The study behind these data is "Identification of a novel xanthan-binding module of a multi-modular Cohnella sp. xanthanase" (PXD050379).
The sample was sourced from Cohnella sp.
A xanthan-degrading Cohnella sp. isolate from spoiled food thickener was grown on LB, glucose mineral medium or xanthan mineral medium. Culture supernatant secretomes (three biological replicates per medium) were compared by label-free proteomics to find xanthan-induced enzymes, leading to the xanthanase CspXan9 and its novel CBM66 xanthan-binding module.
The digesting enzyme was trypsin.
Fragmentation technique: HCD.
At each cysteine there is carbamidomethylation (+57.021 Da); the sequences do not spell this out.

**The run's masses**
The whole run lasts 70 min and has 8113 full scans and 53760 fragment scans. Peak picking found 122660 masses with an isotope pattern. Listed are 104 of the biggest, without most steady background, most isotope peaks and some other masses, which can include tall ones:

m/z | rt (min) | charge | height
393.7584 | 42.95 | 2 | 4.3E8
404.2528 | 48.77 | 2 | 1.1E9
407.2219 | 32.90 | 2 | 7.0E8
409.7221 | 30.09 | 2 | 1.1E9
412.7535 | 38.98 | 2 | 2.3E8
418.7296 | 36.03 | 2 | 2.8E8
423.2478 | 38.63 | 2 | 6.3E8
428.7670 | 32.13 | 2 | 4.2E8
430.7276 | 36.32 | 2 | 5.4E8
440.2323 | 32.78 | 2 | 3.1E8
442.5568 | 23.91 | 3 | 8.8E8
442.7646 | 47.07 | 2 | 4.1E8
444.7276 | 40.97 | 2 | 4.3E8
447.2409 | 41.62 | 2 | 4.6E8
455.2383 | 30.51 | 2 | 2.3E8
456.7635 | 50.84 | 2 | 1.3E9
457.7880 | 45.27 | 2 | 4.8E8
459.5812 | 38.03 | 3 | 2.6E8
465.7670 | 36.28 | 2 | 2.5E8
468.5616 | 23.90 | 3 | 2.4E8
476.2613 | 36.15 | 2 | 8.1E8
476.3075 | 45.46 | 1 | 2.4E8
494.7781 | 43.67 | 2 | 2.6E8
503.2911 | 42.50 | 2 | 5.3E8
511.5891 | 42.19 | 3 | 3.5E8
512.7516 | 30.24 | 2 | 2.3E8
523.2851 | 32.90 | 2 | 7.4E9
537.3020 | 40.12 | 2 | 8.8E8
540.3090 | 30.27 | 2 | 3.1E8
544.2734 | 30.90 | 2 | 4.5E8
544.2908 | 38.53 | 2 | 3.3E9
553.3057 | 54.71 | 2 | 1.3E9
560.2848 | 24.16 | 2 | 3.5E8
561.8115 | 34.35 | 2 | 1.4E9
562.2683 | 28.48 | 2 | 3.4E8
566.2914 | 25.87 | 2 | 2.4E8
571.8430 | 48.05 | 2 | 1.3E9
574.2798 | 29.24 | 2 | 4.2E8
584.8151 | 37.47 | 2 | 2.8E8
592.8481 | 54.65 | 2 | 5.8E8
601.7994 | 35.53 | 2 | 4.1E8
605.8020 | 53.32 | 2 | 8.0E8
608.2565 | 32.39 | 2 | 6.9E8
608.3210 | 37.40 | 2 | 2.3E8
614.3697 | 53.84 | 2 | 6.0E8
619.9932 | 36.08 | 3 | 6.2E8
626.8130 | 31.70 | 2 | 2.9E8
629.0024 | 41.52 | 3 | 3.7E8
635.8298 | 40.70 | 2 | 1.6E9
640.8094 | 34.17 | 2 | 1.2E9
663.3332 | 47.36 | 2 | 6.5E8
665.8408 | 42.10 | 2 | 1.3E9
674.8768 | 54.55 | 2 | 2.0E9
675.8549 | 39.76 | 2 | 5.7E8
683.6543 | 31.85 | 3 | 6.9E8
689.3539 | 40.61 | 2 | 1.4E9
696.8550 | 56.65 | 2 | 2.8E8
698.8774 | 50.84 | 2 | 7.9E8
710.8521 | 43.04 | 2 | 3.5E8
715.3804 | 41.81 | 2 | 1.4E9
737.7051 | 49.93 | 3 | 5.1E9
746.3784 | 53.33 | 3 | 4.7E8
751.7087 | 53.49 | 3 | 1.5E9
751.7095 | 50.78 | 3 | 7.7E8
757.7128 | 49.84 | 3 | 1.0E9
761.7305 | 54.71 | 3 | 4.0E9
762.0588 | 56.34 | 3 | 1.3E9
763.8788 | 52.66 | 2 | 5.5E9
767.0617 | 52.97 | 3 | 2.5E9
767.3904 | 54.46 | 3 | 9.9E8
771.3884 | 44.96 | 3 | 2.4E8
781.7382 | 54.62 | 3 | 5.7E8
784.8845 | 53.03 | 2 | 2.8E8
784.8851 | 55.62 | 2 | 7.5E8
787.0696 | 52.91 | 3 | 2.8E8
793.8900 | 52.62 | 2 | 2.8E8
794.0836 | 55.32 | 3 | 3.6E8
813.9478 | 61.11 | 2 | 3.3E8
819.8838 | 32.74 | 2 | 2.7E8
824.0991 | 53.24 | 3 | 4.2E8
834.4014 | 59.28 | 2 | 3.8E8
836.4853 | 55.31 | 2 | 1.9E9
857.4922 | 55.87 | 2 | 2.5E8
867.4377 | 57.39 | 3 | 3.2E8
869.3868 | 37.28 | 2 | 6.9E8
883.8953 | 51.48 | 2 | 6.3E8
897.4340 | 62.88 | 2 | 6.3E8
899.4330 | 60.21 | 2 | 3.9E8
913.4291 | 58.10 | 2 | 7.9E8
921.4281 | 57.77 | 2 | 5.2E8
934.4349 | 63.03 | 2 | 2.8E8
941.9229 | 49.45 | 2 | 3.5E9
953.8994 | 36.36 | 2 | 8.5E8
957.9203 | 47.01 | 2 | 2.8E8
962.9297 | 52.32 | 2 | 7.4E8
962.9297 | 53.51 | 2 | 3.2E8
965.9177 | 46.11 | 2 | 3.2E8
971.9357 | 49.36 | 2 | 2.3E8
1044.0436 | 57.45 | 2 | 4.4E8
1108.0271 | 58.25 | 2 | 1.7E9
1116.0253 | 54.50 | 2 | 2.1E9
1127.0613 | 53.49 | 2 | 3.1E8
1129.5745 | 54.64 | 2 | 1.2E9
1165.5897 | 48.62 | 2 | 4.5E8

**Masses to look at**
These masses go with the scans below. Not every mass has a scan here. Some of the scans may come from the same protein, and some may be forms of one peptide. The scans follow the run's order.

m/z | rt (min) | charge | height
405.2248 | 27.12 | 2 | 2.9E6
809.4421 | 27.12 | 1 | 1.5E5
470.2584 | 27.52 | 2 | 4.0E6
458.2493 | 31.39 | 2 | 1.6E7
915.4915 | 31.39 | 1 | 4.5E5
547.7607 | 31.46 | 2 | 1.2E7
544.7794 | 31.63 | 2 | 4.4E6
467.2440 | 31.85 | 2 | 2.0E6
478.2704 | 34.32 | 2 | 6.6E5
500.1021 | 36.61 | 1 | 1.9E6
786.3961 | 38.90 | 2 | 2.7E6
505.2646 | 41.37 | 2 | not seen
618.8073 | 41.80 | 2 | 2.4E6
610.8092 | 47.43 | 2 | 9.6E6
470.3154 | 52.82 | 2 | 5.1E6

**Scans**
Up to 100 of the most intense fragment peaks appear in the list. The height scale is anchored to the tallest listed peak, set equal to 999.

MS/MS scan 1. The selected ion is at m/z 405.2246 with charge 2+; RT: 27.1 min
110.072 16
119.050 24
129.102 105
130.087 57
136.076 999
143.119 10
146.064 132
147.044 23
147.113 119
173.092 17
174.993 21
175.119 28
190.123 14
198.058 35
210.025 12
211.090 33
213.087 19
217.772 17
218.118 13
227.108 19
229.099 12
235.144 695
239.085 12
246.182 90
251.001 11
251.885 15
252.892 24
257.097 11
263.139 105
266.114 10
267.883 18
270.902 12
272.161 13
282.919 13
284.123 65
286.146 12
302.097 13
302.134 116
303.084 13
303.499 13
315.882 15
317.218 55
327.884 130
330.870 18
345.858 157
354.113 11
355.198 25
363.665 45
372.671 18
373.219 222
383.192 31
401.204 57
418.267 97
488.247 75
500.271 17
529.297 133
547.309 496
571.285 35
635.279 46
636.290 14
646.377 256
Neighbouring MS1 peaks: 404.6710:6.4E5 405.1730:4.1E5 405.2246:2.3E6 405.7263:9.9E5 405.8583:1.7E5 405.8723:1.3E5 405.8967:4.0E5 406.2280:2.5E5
Putative peptide: YVETAVK (99%)
Ions assigned: 129.102 is y1-H2O+ | 130.087 is y1-NH3+ | 136.076 is imm(Y) | 147.113 is y1+ | 173.092 is int TA | 235.144 is a2+ | 246.182 is y2+ | 263.139 is b2+ | 272.161 is int TAV | 284.123 is int ETA-H2O | 302.134 is int ETA | 317.218 is y3+ | 401.204 is int VETA | 418.267 is y4+ | 529.297 is y5-H2O+ | 547.309 is y5+ | 646.377 is y6+

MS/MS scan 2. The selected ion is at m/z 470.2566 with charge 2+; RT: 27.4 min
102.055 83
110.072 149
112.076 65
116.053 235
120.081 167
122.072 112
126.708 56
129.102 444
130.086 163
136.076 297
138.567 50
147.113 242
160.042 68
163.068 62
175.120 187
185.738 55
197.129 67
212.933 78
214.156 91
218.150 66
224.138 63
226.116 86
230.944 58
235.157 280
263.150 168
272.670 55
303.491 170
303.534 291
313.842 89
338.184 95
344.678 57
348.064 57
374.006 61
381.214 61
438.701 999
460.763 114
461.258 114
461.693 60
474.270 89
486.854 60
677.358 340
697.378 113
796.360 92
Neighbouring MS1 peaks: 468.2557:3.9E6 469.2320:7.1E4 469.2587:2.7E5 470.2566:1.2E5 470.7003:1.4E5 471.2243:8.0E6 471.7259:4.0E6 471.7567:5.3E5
Putative peptide: none found

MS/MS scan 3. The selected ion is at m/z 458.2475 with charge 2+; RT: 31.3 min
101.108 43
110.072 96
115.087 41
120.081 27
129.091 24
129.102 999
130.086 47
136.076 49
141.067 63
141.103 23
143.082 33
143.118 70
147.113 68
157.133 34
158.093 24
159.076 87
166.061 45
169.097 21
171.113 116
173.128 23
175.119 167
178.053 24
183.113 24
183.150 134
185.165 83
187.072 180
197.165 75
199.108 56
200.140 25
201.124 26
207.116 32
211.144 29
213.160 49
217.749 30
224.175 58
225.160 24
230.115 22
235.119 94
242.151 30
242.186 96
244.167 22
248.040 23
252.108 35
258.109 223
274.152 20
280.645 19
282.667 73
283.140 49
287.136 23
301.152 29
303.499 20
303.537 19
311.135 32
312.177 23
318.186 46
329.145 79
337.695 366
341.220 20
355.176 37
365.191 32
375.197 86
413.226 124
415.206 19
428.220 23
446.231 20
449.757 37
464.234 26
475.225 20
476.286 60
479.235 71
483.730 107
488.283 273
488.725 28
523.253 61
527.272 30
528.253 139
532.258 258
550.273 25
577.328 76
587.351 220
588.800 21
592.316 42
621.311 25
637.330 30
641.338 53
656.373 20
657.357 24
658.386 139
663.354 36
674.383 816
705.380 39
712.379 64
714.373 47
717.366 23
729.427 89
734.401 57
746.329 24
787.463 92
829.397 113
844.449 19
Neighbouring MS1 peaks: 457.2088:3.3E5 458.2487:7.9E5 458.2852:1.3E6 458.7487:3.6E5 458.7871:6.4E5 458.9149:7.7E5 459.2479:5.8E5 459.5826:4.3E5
Putative peptide: ADAAVIAQ[Deamidated]R (99%)
Ions assigned: 158.093 is y1-NH3+ | 159.076 is a2+ | 175.119 is y1+ | 187.072 is b2+ | 230.115 is a3+ | 242.151 is int AAV | 258.109 is b3+ | 287.136 is y2-NH3+ | 301.152 is a4+ | 311.135 is b4-H2O+ | 329.145 is b4+ | 375.197 is y3+ | 428.220 is b5+ | 488.283 is y4+ | 587.351 is y5+ | 658.386 is y6+ | 729.427 is y7+ | 844.449 is y8+

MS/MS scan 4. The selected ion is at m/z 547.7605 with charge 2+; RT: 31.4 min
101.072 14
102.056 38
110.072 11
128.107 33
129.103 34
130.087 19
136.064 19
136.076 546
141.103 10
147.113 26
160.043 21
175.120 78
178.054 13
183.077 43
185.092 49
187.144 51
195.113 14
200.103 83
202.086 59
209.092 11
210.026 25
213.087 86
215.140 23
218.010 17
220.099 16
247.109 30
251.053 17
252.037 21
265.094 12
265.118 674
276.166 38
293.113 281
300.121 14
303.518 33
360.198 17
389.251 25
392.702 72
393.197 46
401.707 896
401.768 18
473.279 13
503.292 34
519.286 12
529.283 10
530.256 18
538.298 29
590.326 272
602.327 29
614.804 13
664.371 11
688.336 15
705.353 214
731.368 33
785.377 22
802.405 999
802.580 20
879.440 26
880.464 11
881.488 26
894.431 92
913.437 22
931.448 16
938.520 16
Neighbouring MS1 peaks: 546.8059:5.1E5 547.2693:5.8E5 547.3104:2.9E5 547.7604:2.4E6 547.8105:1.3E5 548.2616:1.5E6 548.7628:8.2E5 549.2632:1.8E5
Putative peptide: YEPDSNLSR[Methyl] (50%) / none of these (50%)
Ions assigned: 102.056 is imm(E) | 136.076 is imm(Y) | 185.092 is int PD-CO | 213.087 is int PD | 265.118 is a2+ | 276.166 is y2+ | 293.113 is b2+ | 300.121 is int PDS | 389.251 is y3+ | 392.702 is y7-H2O++ | 393.197 is y7-NH3++ | 401.707 is y7++ | 503.292 is y4+ | 590.326 is y5+ | 705.353 is y6+ | 785.377 is y7-NH3+ | 802.405 is y7+ | 913.437 is y8-H2O+ | 931.448 is y8+

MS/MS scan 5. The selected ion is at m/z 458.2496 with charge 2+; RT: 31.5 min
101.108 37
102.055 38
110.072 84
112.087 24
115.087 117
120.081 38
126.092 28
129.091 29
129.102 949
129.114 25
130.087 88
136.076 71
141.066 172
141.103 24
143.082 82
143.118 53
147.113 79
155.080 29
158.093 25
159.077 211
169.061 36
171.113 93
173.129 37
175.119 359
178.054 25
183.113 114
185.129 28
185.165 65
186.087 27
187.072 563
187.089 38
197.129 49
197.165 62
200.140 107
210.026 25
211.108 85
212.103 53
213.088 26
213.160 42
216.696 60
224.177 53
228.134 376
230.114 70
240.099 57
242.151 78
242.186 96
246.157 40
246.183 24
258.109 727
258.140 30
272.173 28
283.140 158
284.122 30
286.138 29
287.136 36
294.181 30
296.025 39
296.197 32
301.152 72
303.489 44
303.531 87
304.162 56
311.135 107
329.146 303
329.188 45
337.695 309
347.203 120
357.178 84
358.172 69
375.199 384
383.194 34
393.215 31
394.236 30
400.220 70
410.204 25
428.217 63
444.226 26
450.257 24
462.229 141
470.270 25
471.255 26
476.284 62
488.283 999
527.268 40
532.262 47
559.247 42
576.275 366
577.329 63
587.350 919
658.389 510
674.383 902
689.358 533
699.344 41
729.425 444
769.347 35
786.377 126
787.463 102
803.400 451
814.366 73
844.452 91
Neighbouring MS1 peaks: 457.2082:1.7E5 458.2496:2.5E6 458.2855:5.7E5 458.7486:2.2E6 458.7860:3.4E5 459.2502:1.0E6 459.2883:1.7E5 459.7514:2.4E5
The same precursor as scan 3 and at about the same time. The peaks in common include that scan's b5+, y1+, y3+, y4+, y5+, y6+, y7+ and y8+.
Putative peptide: ADAAVIAQ[Deamidated]R (99%)
Ions assigned: 112.087 is imm(R-NH3) | 115.087 is int AA-CO | 129.114 is imm(R) | 143.082 is int AA | 143.118 is int AV-CO | 158.093 is y1-NH3+ | 159.077 is a2+ | 169.061 is b2-H2O+ | 171.113 is int AV | 175.119 is y1+ | 185.129 is int IA | 185.165 is int VI-CO | 187.072 is b2+ | 213.160 is int VI | 230.114 is a3+ | 240.099 is b3-H2O+ | 242.151 is int AAV | 258.109 is b3+ | 287.136 is y2-NH3+ | 294.181 is y5++ | 301.152 is a4+ | 304.162 is y2+ | 311.135 is b4-H2O+ | 329.146 is b4+ | 357.178 is int DAAV | 358.172 is y3-NH3+ | 375.199 is y3+ | 400.220 is a5+ | 410.204 is b5-H2O+ | 428.217 is b5+ | 470.270 is y4-H2O+ | 471.255 is y4-NH3+ | 488.283 is y4+ | 587.350 is y5+ | 658.389 is y6+ | 729.425 is y7+ | 844.452 is y8+

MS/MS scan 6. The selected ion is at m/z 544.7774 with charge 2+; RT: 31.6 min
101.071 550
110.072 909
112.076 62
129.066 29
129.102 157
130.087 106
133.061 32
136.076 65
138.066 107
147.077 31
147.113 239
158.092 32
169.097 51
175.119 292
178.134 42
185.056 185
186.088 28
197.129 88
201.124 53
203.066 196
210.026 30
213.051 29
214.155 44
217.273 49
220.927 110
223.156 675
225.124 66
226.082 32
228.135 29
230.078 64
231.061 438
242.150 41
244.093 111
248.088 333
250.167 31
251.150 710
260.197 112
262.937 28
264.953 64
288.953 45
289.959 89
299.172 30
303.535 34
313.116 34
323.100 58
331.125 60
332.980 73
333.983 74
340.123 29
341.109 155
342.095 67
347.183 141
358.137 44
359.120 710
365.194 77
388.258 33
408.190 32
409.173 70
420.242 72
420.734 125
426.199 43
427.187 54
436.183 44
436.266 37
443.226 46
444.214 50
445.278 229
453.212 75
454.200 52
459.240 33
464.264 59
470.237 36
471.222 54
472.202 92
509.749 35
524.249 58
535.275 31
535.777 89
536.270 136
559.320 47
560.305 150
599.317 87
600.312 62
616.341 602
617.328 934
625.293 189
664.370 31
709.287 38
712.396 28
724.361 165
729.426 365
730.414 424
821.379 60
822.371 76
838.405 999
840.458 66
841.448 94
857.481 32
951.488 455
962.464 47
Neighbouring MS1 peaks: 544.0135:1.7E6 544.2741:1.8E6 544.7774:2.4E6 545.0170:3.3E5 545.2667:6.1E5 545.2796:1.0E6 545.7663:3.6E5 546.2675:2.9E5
Putative peptide: HLNVTAYDR (99%)
Ions assigned: 110.072 is imm(H) | 136.076 is imm(Y) | 158.092 is y1-NH3+ | 175.119 is y1+ | 223.156 is a2+ | 251.150 is b2+ | 347.183 is b3-H2O+ | 365.194 is b3+ | 436.183 is y3-NH3+ | 436.266 is a4+ | 453.212 is y3+ | 464.264 is b4+ | 524.249 is y4+ | 535.777 is p-H2O++ | 536.270 is p-NH3++ | 625.293 is y5+ | 724.361 is y6+ | 821.379 is y7-NH3+ | 838.405 is y7+ | 951.488 is y8+

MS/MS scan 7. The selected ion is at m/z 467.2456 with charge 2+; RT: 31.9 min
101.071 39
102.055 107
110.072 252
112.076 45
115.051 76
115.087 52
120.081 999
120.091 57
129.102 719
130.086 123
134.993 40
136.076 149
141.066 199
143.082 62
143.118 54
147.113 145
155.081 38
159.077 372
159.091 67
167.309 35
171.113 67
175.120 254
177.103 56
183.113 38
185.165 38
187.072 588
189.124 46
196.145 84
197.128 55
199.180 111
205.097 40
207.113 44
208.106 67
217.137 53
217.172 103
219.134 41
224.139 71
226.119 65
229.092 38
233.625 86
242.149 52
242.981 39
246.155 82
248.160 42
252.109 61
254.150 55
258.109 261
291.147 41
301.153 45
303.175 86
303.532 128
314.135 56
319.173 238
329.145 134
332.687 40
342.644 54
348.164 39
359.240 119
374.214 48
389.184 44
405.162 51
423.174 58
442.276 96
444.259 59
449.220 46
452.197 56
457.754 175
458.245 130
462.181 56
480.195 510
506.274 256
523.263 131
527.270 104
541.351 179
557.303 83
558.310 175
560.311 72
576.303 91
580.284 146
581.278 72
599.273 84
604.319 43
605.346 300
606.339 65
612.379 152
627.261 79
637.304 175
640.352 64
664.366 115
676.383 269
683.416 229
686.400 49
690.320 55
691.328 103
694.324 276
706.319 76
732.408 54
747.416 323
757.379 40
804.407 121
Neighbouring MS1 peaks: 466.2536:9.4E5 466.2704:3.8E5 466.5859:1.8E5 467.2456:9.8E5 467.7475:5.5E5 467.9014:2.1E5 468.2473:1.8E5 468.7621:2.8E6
Putative peptide: GEAAVM[Oxidation]IAR (99%)
Ions assigned: 102.055 is imm(E) | 159.077 is a2+ | 175.120 is y1+ | 187.072 is b2+ | 242.149 is int AAV | 246.155 is y2+ | 258.109 is b3+ | 301.153 is a4+ | 303.175 is y5++ | 329.145 is b4+ | 359.240 is y3+ | 374.214 is y7++ | 389.184 is int AAVM[Oxidation] | 442.276 is y4-CH4SO+ | 458.245 is p-H2O++ | 506.274 is y4+ | 605.346 is y5+ | 612.379 is y6-CH4SO+ | 676.383 is y6+ | 683.416 is y7-CH4SO+ | 747.416 is y7+

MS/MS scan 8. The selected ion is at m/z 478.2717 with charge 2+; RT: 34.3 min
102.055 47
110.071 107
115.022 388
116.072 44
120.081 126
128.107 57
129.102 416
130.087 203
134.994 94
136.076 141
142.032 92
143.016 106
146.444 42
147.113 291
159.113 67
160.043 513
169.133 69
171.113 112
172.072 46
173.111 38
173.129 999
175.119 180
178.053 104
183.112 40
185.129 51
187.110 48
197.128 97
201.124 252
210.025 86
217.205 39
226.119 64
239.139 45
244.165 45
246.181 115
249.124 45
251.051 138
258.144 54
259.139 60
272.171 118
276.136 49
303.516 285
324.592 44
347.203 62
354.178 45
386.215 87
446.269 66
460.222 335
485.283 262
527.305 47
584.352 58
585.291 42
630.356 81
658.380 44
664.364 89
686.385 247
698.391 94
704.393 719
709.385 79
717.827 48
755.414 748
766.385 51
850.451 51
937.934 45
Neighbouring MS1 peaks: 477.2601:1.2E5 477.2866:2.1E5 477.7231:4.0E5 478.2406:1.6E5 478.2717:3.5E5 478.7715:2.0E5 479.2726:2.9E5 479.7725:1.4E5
Putative peptide: SIGNVVNPR (99%)
Ions assigned: 173.129 is a2+ | 175.119 is y1+ | 183.112 is b2-H2O+ | 201.124 is b2+ | 258.144 is b3+ | 272.171 is y2+ | 354.178 is b4-H2O+ | 386.215 is y3+ | 485.283 is y4+ | 584.352 is y5+ | 698.391 is y6+ | 755.414 is y7+

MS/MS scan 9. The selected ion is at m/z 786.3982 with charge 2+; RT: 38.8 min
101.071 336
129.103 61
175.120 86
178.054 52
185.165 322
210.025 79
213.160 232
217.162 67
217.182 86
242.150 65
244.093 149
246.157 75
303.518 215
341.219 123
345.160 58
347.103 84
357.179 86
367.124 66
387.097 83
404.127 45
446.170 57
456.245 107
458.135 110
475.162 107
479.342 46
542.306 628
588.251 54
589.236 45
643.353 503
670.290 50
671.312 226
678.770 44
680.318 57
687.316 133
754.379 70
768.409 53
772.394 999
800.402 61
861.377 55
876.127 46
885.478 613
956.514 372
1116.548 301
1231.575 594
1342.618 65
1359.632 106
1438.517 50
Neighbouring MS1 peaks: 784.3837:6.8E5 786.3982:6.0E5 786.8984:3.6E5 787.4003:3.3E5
Putative peptide: VLQDCAIETPAQAR (99%)
Ions assigned: 101.071 is imm(Q) | 175.120 is y1+ | 185.165 is a2+ | 213.160 is b2+ | 242.150 is int LQ | 244.093 is int QD | 246.157 is y2+ | 341.219 is b3+ | 345.160 is int CAI | 347.103 is int DCA | 357.179 is int LQD | 404.127 is int QDC | 456.245 is b4+ | 475.162 is int QDCA | 542.306 is y5+ | 643.353 is y6+ | 670.290 is b6-NH3+ | 671.312 is y12-H2O++ | 680.318 is y12++ | 687.316 is b6+ | 754.379 is y7-H2O+ | 772.394 is y7+ | 800.402 is b7+ | 885.478 is y8+ | 956.514 is y9+ | 1116.548 is y10+ | 1231.575 is y11+ | 1342.618 is y12-NH3+ | 1359.632 is y12+

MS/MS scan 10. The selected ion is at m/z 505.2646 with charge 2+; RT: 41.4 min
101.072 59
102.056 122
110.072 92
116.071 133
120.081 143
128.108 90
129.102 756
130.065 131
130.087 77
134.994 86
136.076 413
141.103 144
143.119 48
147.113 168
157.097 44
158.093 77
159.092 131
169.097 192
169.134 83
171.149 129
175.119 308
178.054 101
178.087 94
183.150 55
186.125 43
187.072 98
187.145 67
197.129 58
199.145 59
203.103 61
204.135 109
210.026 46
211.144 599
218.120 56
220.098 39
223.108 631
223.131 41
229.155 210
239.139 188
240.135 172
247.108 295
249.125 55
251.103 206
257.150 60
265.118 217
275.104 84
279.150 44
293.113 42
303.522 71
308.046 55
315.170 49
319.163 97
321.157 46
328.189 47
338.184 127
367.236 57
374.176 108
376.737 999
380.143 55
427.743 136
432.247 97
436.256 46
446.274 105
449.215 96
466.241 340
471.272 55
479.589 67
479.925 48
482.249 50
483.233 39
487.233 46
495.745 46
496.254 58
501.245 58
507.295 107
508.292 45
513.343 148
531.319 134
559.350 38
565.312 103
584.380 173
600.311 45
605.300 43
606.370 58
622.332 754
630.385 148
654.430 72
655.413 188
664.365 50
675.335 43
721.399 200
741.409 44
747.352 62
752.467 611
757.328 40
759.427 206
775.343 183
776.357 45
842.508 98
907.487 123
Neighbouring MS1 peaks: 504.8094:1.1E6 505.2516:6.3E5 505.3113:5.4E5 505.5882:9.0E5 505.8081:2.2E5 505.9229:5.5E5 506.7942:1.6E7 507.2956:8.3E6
Putative peptide: SYEVVLDGK (99%)
Ions assigned: 102.056 is imm(E) | 129.102 is y1-H2O+ | 130.087 is y1-NH3+ | 136.076 is imm(Y) | 147.113 is y1+ | 186.125 is y2-H2O+ | 204.135 is y2+ | 223.108 is a2+ | 251.103 is b2+ | 319.163 is y3+ | 380.143 is b3+ | 432.247 is y4+ | 496.254 is p-H2O++ | 531.319 is y5+ | 630.385 is y6+ | 741.409 is y7-H2O+ | 759.427 is y7+

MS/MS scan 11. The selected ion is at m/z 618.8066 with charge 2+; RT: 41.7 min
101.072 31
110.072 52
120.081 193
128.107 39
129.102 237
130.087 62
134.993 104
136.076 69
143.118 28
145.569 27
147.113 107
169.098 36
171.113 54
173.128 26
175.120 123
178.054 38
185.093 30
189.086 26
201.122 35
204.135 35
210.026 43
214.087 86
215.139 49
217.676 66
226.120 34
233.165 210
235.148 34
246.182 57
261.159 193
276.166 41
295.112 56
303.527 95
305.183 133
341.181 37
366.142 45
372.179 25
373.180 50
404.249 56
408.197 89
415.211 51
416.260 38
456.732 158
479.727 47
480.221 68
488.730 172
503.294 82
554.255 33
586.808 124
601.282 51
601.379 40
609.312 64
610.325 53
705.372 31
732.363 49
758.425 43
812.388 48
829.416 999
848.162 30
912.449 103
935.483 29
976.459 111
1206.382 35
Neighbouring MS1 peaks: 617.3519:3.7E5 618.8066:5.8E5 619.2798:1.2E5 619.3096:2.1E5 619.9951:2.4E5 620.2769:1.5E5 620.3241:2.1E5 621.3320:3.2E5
Putative peptide: LFM[Oxidation]PNDNLTR (99%)
Ions assigned: 120.081 is imm(F) | 175.120 is y1+ | 215.139 is int LT | 233.165 is a2+ | 261.159 is b2+ | 276.166 is y2+ | 295.112 is int FM[Oxidation] | 408.197 is b3+ | 415.211 is y7++ | 456.732 is y8-CH4SO++ | 479.727 is y8-H2O++ | 480.221 is y8-NH3++ | 488.730 is y8++ | 503.294 is y4+ | 554.255 is int PNDNL | 586.808 is p-CH4SO++ | 601.282 is b5-H2O+ | 732.363 is y6+ | 812.388 is y7-NH3+ | 829.416 is y7+ | 912.449 is y8-CH4SO+ | 976.459 is y8+

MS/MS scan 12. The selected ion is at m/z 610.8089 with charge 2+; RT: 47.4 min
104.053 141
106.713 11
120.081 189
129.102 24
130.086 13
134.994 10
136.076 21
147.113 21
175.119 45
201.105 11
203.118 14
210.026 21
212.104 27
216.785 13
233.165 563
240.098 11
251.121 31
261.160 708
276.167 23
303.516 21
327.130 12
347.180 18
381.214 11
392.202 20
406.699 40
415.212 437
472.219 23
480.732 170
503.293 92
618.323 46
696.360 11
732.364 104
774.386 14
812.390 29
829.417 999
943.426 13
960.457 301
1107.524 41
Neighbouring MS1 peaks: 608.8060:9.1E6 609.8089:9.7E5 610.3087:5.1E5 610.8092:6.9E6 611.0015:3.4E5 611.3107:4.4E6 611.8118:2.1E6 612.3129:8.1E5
Compared with scan 11, the neutral mass is about 16.00 Da lighter. Recurring here: that scan's b2+, y1+, y2+, y4+, y6+, y7+ and y7++. Moved by the same mass, divided by the ion's charge: that scan's b3+ to 392.202, y8+ to 960.457, y8++ to 480.732.
Putative peptide: LFMPNDNLTR (99%)
Ions assigned: 104.053 is imm(M) | 120.081 is imm(F) | 175.119 is y1+ | 212.104 is int PN | 233.165 is a2+ | 261.160 is b2+ | 276.167 is y2+ | 327.130 is int PND | 392.202 is b3+ | 406.699 is y7-NH3++ | 415.212 is y7++ | 472.219 is y8-NH3++ | 480.732 is y8++ | 503.293 is y4+ | 618.323 is y5+ | 732.364 is y6+ | 812.390 is y7-NH3+ | 829.417 is y7+ | 943.426 is y8-NH3+ | 960.457 is y8+ | 1107.524 is y9+

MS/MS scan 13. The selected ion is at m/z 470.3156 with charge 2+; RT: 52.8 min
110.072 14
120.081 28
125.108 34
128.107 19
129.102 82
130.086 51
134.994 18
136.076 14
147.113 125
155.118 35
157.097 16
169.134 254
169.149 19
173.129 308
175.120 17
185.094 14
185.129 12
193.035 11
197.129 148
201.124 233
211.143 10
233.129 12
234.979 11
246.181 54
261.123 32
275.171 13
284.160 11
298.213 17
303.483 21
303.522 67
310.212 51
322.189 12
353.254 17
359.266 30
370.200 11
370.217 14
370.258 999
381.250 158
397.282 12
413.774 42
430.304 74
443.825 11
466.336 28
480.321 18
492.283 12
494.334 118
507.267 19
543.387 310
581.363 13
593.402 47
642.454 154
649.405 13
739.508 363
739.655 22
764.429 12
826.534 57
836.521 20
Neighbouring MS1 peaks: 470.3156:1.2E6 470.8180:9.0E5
Putative peptide: LSPVLAIVK (99%)
Ions assigned: 129.102 is y1-H2O+ | 130.086 is y1-NH3+ | 147.113 is y1+ | 157.097 is int SP-CO | 169.134 is int PV-CO | 173.129 is a2+ | 185.094 is int SP | 185.129 is int LA | 197.129 is int PV | 201.124 is b2+ | 246.181 is y2+ | 284.160 is int SPV | 298.213 is int LAI | 310.212 is int PVL | 359.266 is y3+ | 370.258 is y7++ | 381.250 is int PVLA | 397.282 is int VLAI | 413.774 is y8++ | 430.304 is y4+ | 494.334 is int PVLAI | 543.387 is y5+ | 581.363 is b6+ | 593.402 is int PVLAIV | 642.454 is y6+ | 739.508 is y7+ | 826.534 is y8+

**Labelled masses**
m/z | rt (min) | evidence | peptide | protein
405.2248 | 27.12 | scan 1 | YVETAVK | S-layer homology domain-containing protein (A0ABT6TTT8)
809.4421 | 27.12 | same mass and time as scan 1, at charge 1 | YVETAVK | S-layer homology domain-containing protein (A0ABT6TTT8)
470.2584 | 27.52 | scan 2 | unassigned | -
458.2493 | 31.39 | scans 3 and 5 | ADAAVIAQ[Deamidated]R | S-layer homology domain-containing protein (A0ABT6TTT8)
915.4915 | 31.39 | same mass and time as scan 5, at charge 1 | ADAAVIAQ[Deamidated]R | S-layer homology domain-containing protein (A0ABT6TTT8)
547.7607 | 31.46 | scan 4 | YEPDSNLSR[Methyl] (only a guess) | S-layer homology domain-containing protein (A0ABT6TTT8), if the peptide is right
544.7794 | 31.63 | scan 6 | HLNVTAYDR | Phage portal protein (A0ABT6TQL0)
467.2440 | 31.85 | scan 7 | GEAAVM[Oxidation]IAR | S-layer homology domain-containing protein (A0ABT6TTT8)
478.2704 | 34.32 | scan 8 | SIGNVVNPR | cysS
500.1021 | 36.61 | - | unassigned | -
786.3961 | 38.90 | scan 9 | VLQDCAIETPAQAR | Phage portal protein (A0ABT6TQL0)
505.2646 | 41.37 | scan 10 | SYEVVLDGK | Phage portal protein (A0ABT6TQL0)
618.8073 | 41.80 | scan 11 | LFM[Oxidation]PNDNLTR | S-layer homology domain-containing protein (A0ABT6TTT8)
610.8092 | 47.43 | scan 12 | LFMPNDNLTR | S-layer homology domain-containing protein (A0ABT6TTT8)
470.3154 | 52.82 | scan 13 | LSPVLAIVK | Phage portal protein (A0ABT6TQL0)

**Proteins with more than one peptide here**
- Scans 1, 3, 5, 7, 11 and 12: 4 peptides of S-layer homology domain-containing protein (KB449_35480, A0ABT6TTT8, Cohnella hashimotonis). These scans cover residues 1137-1143, 1154-1172 and 1243-1251 of its 1259 residues. Scan 4 may belong here too.
- Scans 6, 9, 10 and 13: 4 peptides of Phage portal protein (KB449_26425, A0ABT6TQL0, Cohnella hashimotonis). These scans cover residues 2-10, 87-95, 222-230 and 242-255 of its 323 residues.